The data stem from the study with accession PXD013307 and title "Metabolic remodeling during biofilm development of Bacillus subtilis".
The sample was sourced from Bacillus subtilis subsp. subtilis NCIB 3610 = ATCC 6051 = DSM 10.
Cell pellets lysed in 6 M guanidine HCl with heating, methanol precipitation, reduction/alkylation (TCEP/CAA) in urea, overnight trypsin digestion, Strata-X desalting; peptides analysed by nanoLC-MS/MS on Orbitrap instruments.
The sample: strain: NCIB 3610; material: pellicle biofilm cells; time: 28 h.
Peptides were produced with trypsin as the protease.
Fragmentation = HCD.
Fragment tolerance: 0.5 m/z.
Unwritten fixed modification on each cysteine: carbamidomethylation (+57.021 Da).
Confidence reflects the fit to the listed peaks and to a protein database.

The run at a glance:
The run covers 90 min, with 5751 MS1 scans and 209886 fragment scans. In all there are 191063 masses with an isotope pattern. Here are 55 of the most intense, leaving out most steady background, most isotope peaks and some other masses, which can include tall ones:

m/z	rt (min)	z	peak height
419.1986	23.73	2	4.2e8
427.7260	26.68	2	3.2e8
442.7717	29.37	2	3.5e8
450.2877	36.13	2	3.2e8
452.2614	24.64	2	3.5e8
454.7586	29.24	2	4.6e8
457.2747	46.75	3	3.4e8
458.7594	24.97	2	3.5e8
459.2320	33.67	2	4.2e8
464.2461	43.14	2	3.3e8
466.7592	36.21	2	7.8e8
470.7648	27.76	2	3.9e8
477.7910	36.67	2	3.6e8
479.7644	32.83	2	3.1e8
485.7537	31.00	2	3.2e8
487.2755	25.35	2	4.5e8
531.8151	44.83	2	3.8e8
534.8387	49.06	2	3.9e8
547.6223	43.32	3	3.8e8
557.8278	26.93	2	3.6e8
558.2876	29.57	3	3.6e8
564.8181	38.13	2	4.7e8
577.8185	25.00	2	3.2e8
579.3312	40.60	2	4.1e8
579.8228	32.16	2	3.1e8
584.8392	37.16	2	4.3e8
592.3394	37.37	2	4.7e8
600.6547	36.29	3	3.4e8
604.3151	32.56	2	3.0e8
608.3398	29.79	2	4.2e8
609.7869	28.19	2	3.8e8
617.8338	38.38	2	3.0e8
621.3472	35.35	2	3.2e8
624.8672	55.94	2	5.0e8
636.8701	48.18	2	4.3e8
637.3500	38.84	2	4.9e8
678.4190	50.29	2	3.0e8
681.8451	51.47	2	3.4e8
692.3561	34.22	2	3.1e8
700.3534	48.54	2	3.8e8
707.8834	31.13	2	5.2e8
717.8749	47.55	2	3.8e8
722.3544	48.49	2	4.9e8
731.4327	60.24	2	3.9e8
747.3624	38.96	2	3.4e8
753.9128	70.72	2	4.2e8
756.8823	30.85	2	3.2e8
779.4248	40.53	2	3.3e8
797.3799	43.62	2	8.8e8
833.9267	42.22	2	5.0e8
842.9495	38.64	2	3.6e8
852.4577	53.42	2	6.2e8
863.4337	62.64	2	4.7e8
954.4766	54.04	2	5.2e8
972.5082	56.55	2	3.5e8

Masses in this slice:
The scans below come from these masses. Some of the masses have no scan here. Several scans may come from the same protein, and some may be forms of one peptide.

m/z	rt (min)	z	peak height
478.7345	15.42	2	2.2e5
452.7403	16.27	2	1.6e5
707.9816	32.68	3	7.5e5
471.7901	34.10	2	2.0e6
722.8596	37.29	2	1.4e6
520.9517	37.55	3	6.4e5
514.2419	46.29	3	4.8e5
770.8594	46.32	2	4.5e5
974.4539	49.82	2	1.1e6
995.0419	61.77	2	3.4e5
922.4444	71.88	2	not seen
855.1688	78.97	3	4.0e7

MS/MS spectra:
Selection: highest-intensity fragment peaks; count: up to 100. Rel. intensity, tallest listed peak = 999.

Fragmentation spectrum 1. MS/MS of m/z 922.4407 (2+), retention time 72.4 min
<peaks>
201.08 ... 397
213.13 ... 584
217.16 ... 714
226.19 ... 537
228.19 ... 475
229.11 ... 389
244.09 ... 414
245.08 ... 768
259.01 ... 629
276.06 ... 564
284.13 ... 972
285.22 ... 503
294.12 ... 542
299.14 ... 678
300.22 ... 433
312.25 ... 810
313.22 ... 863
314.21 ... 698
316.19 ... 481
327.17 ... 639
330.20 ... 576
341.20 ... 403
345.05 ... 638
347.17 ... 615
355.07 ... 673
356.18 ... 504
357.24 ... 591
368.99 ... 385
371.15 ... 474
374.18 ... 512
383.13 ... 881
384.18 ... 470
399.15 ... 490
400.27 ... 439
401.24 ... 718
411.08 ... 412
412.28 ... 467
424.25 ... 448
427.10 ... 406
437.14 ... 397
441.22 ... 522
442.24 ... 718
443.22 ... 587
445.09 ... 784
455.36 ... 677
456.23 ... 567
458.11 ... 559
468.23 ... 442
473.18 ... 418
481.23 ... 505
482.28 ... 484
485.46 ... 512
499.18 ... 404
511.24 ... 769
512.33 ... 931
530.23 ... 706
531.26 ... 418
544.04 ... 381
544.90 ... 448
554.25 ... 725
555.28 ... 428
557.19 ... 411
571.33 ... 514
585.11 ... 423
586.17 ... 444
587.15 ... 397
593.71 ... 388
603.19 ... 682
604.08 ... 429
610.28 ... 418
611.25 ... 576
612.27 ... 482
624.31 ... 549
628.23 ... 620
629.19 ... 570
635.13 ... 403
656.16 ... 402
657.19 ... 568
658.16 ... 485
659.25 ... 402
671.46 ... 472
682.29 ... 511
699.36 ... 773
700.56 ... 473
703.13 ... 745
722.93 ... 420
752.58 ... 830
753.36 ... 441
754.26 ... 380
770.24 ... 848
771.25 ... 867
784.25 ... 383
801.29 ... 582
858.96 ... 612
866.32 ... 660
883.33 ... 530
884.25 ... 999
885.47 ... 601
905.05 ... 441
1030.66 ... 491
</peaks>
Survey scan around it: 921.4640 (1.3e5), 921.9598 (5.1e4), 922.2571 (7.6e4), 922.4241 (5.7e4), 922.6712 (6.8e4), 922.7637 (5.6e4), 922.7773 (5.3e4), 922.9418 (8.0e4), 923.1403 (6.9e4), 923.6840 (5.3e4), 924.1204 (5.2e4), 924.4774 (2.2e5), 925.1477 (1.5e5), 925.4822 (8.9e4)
Best candidate: no reliable match

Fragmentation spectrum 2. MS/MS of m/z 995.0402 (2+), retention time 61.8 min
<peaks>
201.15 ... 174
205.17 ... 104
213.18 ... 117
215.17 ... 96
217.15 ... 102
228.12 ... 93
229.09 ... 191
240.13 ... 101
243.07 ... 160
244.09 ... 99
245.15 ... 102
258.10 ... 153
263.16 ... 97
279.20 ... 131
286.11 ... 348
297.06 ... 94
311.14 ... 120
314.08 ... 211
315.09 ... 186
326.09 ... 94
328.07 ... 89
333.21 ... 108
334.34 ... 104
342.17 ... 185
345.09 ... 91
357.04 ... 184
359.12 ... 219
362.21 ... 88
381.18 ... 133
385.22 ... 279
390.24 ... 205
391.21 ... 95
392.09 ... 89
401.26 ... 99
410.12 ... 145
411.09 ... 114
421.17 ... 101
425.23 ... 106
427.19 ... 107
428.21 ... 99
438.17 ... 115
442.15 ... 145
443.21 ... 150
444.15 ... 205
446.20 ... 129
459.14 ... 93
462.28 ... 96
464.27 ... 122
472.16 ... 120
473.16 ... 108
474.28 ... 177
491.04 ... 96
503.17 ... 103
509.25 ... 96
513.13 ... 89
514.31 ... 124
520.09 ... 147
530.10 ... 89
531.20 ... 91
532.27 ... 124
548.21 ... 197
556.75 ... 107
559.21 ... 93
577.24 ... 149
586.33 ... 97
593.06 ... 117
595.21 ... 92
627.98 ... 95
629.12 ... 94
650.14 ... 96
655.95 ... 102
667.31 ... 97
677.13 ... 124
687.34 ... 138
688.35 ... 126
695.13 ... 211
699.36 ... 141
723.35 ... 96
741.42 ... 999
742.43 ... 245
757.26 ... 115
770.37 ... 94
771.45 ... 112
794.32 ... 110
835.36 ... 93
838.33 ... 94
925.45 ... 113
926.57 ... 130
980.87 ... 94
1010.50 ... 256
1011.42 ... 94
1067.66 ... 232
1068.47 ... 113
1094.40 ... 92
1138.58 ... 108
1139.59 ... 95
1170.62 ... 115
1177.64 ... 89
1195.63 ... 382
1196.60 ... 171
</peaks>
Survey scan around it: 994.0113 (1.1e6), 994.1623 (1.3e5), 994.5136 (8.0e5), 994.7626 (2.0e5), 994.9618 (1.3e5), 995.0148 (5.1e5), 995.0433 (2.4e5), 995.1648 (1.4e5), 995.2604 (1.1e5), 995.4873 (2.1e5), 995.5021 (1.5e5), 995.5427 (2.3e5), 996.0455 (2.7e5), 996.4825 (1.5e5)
Best candidate: N[Deamidated]GIVYFVGAGPGDPGLLTIK
Confidence: near certain
Matched peaks: 258.10 (a3+); 286.11 (b3+); 385.22 (b4+); 474.28 (y4+); 531.20 (b5-NH3+); 548.21 (b5+); 667.31 (a6+); 741.42 (y7+); 742.43 (y7+ 13C); 794.32 (b7+); 1010.50 (y10+); 1011.42 (y10+ 13C); 1067.66 (y11+); 1068.47 (y11+ 13C); 1138.58 (y12+); 1139.59 (y12+ 13C); 1177.64 (y13-H2O+); 1195.63 (y13+); 1196.60 (y13+ 13C)

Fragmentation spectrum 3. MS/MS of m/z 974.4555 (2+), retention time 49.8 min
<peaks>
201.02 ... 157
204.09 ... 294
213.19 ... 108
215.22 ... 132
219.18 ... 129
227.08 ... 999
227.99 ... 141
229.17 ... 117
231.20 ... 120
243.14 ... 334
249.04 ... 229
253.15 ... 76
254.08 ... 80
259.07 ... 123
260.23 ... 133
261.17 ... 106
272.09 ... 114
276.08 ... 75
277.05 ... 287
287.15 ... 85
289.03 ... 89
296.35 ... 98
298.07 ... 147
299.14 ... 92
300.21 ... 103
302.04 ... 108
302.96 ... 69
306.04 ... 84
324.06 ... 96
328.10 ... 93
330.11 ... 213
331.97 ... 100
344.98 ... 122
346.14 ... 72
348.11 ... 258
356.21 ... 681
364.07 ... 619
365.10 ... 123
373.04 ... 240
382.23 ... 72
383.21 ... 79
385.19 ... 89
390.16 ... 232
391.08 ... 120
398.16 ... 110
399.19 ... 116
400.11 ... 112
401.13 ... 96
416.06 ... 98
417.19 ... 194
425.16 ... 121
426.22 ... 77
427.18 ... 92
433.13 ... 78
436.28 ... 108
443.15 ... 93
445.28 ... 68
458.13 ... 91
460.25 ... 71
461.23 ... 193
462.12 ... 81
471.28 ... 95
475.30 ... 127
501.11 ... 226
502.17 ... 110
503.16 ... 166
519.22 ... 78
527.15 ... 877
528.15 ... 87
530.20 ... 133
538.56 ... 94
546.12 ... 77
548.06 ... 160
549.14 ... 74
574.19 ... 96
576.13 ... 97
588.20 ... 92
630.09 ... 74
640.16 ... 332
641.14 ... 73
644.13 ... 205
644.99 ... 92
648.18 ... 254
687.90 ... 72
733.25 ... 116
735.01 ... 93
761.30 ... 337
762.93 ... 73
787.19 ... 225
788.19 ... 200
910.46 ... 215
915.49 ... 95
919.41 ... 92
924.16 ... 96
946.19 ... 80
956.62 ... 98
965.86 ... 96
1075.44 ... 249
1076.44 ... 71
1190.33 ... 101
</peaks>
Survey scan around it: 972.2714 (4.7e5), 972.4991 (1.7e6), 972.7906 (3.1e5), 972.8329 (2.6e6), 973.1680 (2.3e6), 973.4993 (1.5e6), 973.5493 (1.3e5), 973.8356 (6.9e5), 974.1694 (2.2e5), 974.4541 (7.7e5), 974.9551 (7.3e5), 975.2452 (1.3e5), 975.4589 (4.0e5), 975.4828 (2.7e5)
Best candidate: LLEFASPDCQFIYCGK
Confidence: near certain
Matched peaks: 204.09 (y2+); 227.08 (b2+); 328.10 (a3+); 356.21 (b3+); 364.07 (y3+); 365.10 (y3+ 13C); 475.30 (a4+); 503.16 (b4+); 527.15 (y4+); 528.15 (y4+ 13C); 546.12 (a5+); 574.19 (b5+); 640.16 (y5+); 641.14 (y5+ 13C); 687.90 (y11++); 787.19 (y6+); 915.49 (y7+); 1075.44 (y8+); 1076.44 (y8+ 13C); 1190.33 (y9+)

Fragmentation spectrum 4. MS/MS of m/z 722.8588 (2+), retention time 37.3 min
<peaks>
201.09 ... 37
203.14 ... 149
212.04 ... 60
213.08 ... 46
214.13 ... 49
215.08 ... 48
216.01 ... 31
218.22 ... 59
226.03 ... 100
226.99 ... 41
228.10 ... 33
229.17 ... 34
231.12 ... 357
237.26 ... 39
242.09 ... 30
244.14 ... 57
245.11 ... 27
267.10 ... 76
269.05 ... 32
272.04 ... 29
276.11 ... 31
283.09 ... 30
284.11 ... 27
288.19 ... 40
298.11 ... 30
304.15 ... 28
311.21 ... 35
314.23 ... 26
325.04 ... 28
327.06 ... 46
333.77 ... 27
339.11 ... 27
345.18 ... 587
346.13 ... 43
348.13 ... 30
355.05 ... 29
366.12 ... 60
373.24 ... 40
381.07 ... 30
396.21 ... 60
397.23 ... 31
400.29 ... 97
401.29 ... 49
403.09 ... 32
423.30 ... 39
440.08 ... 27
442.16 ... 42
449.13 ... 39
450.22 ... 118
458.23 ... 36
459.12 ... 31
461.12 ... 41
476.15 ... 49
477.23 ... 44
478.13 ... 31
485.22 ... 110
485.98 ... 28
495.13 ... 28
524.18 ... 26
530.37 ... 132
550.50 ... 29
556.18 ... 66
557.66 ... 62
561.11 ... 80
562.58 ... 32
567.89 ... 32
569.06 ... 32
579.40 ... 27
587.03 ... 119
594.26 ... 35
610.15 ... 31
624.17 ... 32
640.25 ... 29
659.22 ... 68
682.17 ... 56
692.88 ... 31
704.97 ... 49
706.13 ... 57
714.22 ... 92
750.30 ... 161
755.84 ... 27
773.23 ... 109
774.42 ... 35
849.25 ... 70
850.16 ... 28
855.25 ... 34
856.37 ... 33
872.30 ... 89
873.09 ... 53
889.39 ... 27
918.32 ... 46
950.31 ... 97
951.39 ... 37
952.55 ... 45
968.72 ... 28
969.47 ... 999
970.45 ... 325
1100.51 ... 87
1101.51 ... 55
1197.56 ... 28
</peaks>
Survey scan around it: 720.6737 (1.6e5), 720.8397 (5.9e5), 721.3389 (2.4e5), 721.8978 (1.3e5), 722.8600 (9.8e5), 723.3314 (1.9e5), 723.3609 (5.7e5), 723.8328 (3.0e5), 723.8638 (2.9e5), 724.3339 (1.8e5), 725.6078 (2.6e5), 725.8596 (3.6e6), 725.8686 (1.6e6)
Best candidate: TENMPVNEEILR
Confidence: near certain
Matched peaks: 203.14 (a2+); 231.12 (b2+); 288.19 (y2+); 327.06 (b3-H2O+); 345.18 (b3+); 476.15 (b4+); 485.22 (y8++); 530.37 (y4+); 556.18 (b5-NH3+); 659.22 (y5+); 773.23 (y6+); 774.42 (y6+ 13C); 872.30 (y7+); 969.47 (y8+); 970.45 (y8+ 13C); 1100.51 (y9+); 1101.51 (y9+ 13C); 1197.56 (y10-NH3+)

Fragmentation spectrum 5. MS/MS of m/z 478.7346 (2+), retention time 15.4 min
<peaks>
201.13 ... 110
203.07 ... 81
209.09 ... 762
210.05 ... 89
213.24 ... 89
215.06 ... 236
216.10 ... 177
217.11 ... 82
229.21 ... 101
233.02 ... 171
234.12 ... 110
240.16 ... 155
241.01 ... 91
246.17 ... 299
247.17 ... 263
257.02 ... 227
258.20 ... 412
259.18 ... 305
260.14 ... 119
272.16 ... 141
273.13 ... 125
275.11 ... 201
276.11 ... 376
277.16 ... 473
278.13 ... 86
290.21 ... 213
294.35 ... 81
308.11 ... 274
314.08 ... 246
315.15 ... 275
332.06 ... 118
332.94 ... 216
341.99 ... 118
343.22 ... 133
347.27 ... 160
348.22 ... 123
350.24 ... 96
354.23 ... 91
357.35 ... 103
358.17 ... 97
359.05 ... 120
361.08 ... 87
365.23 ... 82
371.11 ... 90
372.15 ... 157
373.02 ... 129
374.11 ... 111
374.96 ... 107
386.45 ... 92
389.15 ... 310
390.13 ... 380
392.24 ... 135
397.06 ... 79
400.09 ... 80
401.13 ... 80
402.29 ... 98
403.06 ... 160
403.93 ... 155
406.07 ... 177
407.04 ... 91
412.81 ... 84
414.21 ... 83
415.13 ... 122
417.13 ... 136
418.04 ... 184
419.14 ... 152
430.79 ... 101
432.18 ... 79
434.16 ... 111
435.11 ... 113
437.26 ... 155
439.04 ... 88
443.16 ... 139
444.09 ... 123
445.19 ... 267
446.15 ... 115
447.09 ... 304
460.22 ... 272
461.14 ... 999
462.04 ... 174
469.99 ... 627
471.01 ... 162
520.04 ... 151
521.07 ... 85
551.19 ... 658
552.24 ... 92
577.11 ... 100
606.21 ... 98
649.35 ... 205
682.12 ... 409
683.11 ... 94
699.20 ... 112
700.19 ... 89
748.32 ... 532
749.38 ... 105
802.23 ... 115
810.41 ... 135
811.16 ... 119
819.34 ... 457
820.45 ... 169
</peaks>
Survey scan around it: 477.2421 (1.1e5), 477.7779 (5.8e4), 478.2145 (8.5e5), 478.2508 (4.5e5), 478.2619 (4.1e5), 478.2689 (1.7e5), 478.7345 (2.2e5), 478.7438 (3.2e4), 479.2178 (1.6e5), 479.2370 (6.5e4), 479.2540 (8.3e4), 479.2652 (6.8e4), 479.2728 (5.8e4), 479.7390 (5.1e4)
Best candidate: HAVENMQK
Confidence: near certain
Matched peaks: 209.09 (b2+); 275.11 (y2+); 276.11 (b5++); 308.11 (b3+); 389.15 (y3-NH3+); 406.07 (y3+); 469.99 (prec-H2O++); 551.19 (b5+); 552.24 (b5+ 13C); 682.12 (b6+); 683.11 (b6+ 13C); 748.32 (y6+); 749.38 (y6+ 13C); 819.34 (y7+); 820.45 (y7+ 13C)

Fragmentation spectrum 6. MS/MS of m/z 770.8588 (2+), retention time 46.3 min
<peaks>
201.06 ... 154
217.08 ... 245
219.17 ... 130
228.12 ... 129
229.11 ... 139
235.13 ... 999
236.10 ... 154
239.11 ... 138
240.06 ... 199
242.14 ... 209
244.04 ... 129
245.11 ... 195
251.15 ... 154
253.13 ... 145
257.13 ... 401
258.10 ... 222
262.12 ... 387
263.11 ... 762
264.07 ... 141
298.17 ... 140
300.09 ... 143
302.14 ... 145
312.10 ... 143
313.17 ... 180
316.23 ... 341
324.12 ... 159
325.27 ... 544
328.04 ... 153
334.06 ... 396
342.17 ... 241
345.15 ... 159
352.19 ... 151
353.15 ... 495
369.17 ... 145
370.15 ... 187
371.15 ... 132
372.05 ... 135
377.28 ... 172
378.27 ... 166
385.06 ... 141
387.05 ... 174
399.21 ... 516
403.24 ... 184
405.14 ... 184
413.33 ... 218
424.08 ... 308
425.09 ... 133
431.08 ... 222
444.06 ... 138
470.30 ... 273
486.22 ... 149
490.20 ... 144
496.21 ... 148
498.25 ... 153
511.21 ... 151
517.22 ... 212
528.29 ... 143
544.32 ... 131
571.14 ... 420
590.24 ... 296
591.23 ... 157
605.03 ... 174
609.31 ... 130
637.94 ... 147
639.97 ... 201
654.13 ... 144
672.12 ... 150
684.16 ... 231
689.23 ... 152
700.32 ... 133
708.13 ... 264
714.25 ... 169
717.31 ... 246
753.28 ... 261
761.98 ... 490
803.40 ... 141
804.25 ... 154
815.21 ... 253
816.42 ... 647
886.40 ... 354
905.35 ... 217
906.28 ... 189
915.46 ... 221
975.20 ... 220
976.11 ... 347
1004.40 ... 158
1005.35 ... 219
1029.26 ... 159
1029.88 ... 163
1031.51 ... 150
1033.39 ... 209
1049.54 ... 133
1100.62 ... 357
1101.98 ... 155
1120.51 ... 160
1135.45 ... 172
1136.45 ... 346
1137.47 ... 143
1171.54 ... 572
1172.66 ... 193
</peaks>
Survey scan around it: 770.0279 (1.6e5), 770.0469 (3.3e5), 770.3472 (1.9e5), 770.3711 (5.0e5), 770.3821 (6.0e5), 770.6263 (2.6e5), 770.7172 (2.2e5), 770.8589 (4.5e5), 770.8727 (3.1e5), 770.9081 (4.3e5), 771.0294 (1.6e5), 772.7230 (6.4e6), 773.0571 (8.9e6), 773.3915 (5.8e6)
Best candidate: DFASSFAMITAHDK
Confidence: near certain
Matched peaks: 235.13 (a2+); 245.11 (b2-H2O+ or y2-NH3+); 262.12 (y2+); 263.11 (b2+); 334.06 (b3+); 399.21 (y3+); 470.30 (y4+); 490.20 (b5-H2O+); 517.22 (y9++); 571.14 (y5+); 639.97 (y12++); 761.98 (prec-H2O++); 886.40 (y8+); 1033.39 (y9+); 1120.51 (y10+)

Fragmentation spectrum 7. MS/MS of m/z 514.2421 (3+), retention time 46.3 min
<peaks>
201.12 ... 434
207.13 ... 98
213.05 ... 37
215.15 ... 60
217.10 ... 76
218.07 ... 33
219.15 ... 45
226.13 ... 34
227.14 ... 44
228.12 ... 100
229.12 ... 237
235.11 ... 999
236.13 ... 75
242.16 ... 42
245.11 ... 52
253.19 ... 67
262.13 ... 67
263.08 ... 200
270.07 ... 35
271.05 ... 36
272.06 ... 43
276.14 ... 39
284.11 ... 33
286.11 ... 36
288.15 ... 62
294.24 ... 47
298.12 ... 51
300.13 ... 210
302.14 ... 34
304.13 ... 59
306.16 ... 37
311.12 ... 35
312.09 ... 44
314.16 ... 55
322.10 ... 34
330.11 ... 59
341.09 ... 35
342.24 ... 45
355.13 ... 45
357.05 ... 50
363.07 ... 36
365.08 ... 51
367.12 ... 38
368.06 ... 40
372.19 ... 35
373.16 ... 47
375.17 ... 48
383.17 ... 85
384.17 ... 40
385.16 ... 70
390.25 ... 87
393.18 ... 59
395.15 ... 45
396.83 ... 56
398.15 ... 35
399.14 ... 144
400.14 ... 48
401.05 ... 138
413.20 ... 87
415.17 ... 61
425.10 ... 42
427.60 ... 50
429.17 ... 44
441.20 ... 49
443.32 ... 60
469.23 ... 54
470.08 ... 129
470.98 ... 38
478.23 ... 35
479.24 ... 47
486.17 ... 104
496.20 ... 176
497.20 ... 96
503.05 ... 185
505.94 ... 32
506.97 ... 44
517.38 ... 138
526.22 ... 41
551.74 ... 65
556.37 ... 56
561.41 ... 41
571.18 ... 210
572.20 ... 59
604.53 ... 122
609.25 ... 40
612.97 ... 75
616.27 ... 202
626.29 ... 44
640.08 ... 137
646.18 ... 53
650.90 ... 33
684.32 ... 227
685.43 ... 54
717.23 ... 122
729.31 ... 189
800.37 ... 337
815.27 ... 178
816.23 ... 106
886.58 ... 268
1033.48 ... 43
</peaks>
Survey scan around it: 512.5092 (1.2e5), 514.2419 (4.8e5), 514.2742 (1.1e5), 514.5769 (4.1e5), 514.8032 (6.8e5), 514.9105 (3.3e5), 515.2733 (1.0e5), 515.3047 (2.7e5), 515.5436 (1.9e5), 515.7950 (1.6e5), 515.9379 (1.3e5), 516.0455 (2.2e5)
Same neutral mass as scan 6, in a different charge state and at about the same time. The peaks in common include that scan's b2+, y2+, y3+, y4+, y5+, y8+, y9+ and y9++.
Best candidate: DFASSFAMITAHDK
Confidence: near certain
Matched peaks: 235.11 (a2+); 262.13 (y2+); 263.08 (b2+); 399.14 (y3+); 400.14 (y3+ 13C); 470.08 (y4+); 470.98 (y4+ 13C); 486.17 (b9++); 517.38 (y9++); 571.18 (y5+); 572.20 (y5+ 13C); 604.53 (y11++); 640.08 (y12++ or b12++); 684.32 (y6+); 685.43 (y6+ 13C); 815.27 (y7+); 816.23 (y7+ 13C); 886.58 (y8+); 1033.48 (y9+)

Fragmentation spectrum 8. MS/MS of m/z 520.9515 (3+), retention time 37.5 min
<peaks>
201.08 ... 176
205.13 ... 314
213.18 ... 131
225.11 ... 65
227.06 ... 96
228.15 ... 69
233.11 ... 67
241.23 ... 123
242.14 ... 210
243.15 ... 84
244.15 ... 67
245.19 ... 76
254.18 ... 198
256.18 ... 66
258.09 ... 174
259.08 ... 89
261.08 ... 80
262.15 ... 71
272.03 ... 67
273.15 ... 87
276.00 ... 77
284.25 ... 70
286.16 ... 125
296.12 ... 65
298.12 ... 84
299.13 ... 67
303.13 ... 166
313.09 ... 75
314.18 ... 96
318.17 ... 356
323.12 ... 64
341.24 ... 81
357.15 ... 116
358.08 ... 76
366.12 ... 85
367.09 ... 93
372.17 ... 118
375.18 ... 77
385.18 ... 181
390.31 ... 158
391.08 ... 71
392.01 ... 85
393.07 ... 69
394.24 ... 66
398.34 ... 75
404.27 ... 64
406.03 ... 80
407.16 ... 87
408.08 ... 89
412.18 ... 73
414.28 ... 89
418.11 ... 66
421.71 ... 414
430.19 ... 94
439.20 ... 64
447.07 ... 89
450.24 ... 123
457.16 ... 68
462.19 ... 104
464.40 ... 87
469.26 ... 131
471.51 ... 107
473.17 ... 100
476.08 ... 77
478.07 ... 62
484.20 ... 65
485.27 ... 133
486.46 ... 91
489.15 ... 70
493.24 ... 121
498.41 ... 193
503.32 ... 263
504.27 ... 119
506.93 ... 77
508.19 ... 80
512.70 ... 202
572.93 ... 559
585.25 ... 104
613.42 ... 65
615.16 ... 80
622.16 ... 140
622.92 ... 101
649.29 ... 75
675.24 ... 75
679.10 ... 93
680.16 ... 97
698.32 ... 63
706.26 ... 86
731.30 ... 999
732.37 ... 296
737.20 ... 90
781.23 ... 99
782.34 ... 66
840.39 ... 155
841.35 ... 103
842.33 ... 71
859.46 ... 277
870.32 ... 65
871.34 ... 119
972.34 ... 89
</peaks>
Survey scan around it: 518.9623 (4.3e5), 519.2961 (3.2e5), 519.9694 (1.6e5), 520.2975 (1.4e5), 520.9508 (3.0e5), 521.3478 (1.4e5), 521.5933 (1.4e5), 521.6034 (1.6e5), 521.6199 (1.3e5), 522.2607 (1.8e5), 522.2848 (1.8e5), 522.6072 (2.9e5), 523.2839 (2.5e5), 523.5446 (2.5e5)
Best candidate: GFLVTAIQPDSEKR
Confidence: near certain
Matched peaks: 205.13 (b2+); 286.16 (y2-NH3+); 303.13 (y2+); 318.17 (b3+); 414.28 (y3-H2O+); 421.71 (y7-H2O++ or y7-NH3++); 430.19 (y7++); 464.40 (b9++); 572.93 (y10++); 679.10 (y12++); 731.30 (y6+); 732.37 (y6+ 13C); 859.46 (y7+)

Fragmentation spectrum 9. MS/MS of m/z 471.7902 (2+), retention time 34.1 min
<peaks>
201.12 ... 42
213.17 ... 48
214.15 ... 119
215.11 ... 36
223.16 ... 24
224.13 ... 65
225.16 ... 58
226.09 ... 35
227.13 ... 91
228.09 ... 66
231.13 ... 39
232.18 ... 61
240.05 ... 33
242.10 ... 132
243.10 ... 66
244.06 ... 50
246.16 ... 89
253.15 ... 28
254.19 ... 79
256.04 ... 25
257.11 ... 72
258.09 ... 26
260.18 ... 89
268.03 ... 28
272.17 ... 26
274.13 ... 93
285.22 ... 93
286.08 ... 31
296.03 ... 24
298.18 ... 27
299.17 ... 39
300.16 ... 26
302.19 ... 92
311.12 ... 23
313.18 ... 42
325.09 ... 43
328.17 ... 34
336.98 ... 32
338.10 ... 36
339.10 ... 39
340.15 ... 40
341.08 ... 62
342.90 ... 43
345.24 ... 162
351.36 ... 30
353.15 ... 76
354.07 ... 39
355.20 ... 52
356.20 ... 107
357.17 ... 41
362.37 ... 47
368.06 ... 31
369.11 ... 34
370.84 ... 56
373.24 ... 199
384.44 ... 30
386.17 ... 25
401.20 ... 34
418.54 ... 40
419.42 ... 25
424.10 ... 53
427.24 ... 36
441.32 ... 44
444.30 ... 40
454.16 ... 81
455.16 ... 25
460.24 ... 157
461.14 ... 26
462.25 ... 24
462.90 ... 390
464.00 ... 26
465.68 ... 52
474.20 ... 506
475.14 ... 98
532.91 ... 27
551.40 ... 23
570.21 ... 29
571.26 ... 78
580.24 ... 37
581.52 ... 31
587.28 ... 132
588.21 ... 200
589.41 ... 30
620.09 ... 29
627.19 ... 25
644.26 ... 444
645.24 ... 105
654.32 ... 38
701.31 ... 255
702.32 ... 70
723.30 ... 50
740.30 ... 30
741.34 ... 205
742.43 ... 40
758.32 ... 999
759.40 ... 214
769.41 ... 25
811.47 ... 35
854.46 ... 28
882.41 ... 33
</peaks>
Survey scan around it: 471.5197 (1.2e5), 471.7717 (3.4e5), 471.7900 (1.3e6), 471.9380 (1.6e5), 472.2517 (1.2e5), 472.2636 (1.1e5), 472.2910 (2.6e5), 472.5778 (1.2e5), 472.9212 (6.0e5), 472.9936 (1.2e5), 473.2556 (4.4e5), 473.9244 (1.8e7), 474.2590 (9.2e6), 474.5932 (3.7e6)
Best candidate: ALNGLTVVR
Confidence: near certain
Matched peaks: 256.04 (y2-H2O+); 257.11 (y2-NH3+); 274.13 (y2+); 285.22 (y5-H2O++); 299.17 (b3+); 338.10 (b4-H2O+); 339.10 (b4-NH3+); 356.20 (b4+ or y3-NH3+); 373.24 (y3+); 462.90 (prec-H2O++); 474.20 (y4+); 475.14 (y4+ 13C); 570.21 (b6+); 587.28 (y5+); 644.26 (y6+); 645.24 (y6+ 13C); 741.34 (y7-NH3+); 742.43 (y7-NH3+ 13C); 758.32 (y7+); 759.40 (y7+ 13C); 854.46 (y8-NH3+)

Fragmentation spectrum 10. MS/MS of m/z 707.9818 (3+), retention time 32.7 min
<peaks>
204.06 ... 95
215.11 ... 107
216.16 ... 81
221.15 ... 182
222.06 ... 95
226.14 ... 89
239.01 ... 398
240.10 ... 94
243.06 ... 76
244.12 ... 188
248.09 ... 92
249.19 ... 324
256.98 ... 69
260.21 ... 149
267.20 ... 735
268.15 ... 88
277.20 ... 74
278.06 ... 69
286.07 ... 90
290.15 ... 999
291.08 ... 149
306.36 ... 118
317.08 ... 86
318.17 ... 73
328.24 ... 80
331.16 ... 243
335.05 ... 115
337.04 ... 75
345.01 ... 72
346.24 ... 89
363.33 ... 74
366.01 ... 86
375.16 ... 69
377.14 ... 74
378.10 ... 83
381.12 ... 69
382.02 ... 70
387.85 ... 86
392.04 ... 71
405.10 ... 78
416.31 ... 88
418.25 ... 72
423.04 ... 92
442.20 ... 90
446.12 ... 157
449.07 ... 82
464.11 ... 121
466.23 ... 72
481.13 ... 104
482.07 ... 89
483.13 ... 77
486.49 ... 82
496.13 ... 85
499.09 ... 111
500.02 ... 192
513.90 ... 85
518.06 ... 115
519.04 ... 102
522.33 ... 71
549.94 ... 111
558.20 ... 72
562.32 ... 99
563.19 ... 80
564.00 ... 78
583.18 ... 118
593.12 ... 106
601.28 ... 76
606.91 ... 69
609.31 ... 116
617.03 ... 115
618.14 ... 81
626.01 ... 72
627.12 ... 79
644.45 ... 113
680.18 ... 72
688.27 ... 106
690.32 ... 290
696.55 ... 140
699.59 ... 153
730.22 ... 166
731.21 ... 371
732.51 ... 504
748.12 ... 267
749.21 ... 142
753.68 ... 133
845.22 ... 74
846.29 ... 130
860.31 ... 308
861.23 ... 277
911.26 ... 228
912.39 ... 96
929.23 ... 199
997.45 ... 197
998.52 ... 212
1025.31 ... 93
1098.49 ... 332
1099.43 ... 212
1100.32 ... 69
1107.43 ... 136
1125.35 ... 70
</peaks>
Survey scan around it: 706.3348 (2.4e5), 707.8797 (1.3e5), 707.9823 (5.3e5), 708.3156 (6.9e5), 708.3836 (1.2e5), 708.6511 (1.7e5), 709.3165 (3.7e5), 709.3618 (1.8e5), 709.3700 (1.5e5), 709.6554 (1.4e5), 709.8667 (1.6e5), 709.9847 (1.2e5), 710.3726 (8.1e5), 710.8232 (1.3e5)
Best candidate: HESCSFYITHENVIDDR
Confidence: near certain
Matched peaks: 239.01 (a2+); 267.20 (b2+); 290.15 (y2+); 405.10 (y3+); 496.13 (b4-H2O+); 518.06 (y4+); 549.94 (y9++); 583.18 (b5-H2O+); 601.28 (b5+); 730.22 (b6-H2O+); 731.21 (y6+); 860.31 (y7+); 911.26 (b7+); 912.39 (b7+ 13C); 997.45 (y8+); 1098.49 (y9+); 1099.43 (y9+ 13C); 1107.43 (b9-H2O+); 1125.35 (b9+)

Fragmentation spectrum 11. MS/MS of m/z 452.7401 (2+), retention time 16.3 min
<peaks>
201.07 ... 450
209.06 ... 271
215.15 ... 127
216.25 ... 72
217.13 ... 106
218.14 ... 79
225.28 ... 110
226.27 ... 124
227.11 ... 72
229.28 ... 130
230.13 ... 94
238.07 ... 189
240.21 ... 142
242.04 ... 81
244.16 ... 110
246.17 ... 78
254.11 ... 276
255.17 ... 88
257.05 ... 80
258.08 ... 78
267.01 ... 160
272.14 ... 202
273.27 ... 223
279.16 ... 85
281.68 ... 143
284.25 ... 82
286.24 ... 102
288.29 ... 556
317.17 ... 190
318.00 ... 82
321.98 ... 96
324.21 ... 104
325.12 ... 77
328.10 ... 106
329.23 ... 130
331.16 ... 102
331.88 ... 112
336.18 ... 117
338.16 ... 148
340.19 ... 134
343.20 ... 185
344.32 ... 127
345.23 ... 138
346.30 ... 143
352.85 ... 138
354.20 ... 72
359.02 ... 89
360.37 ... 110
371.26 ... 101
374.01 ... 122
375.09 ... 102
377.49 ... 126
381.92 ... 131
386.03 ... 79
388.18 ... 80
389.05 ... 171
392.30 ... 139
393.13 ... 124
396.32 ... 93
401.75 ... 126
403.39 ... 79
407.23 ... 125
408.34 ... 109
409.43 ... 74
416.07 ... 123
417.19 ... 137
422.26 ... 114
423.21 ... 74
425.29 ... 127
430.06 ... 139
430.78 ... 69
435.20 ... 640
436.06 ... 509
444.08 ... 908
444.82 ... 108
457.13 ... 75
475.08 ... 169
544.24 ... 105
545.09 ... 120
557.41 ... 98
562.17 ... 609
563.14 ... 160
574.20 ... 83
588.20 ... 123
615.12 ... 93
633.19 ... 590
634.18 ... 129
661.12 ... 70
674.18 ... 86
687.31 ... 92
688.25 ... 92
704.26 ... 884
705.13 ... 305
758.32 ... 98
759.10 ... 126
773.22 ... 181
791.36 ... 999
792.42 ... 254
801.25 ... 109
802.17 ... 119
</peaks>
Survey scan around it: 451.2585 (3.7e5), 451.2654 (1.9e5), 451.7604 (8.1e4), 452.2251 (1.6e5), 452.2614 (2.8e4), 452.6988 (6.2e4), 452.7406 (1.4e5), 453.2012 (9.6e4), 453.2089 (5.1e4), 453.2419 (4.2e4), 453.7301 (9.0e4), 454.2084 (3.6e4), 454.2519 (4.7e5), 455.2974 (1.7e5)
Best candidate: LSAASEQAK
Confidence: near certain
Matched peaks: 201.07 (b2+); 244.16 (a3+); 254.11 (b3-H2O+); 272.14 (b3+); 328.10 (y3-H2O+); 343.20 (b4+); 430.06 (b5+); 444.08 (prec-H2O++); 457.13 (y4-H2O+); 544.24 (y5-H2O+); 562.17 (y5+); 563.14 (y5+ 13C); 633.19 (y6+); 634.18 (y6+ 13C); 687.31 (b7+); 704.26 (y7+); 705.13 (y7+ 13C); 758.32 (b8+); 791.36 (y8+); 792.42 (y8+ 13C)

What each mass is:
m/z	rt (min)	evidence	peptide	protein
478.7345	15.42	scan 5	HAVENMQK	nasF
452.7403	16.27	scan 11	LSAASEQAK	nasF
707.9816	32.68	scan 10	HESCSFYITHENVIDDR	nasF
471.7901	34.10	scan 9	ALNGLTVVR	nasF
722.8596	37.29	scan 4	TENMPVNEEILR	nasF
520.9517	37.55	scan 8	GFLVTAIQPDSEKR	nasF
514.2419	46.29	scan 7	DFASSFAMITAHDK	nasF
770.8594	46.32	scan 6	DFASSFAMITAHDK	nasF
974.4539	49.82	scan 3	LLEFASPDCQFIYCGK	nasF
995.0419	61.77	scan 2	N[Deamidated]GIVYFVGAGPGDPGLLTIK	nasF
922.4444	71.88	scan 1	unknown	-
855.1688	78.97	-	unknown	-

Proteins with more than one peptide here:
- Scans 2, 3, 4, 5, 6, 7, 8, 9, 10 and 11: 9 peptides of Uroporphyrinogen-III C-methyltransferase (nasF, P42437). These scans cover residues 5-24, 45-60, 80-88, 138-151, 289-300, 337-345, 352-365 and 372-396 of its 483 residues.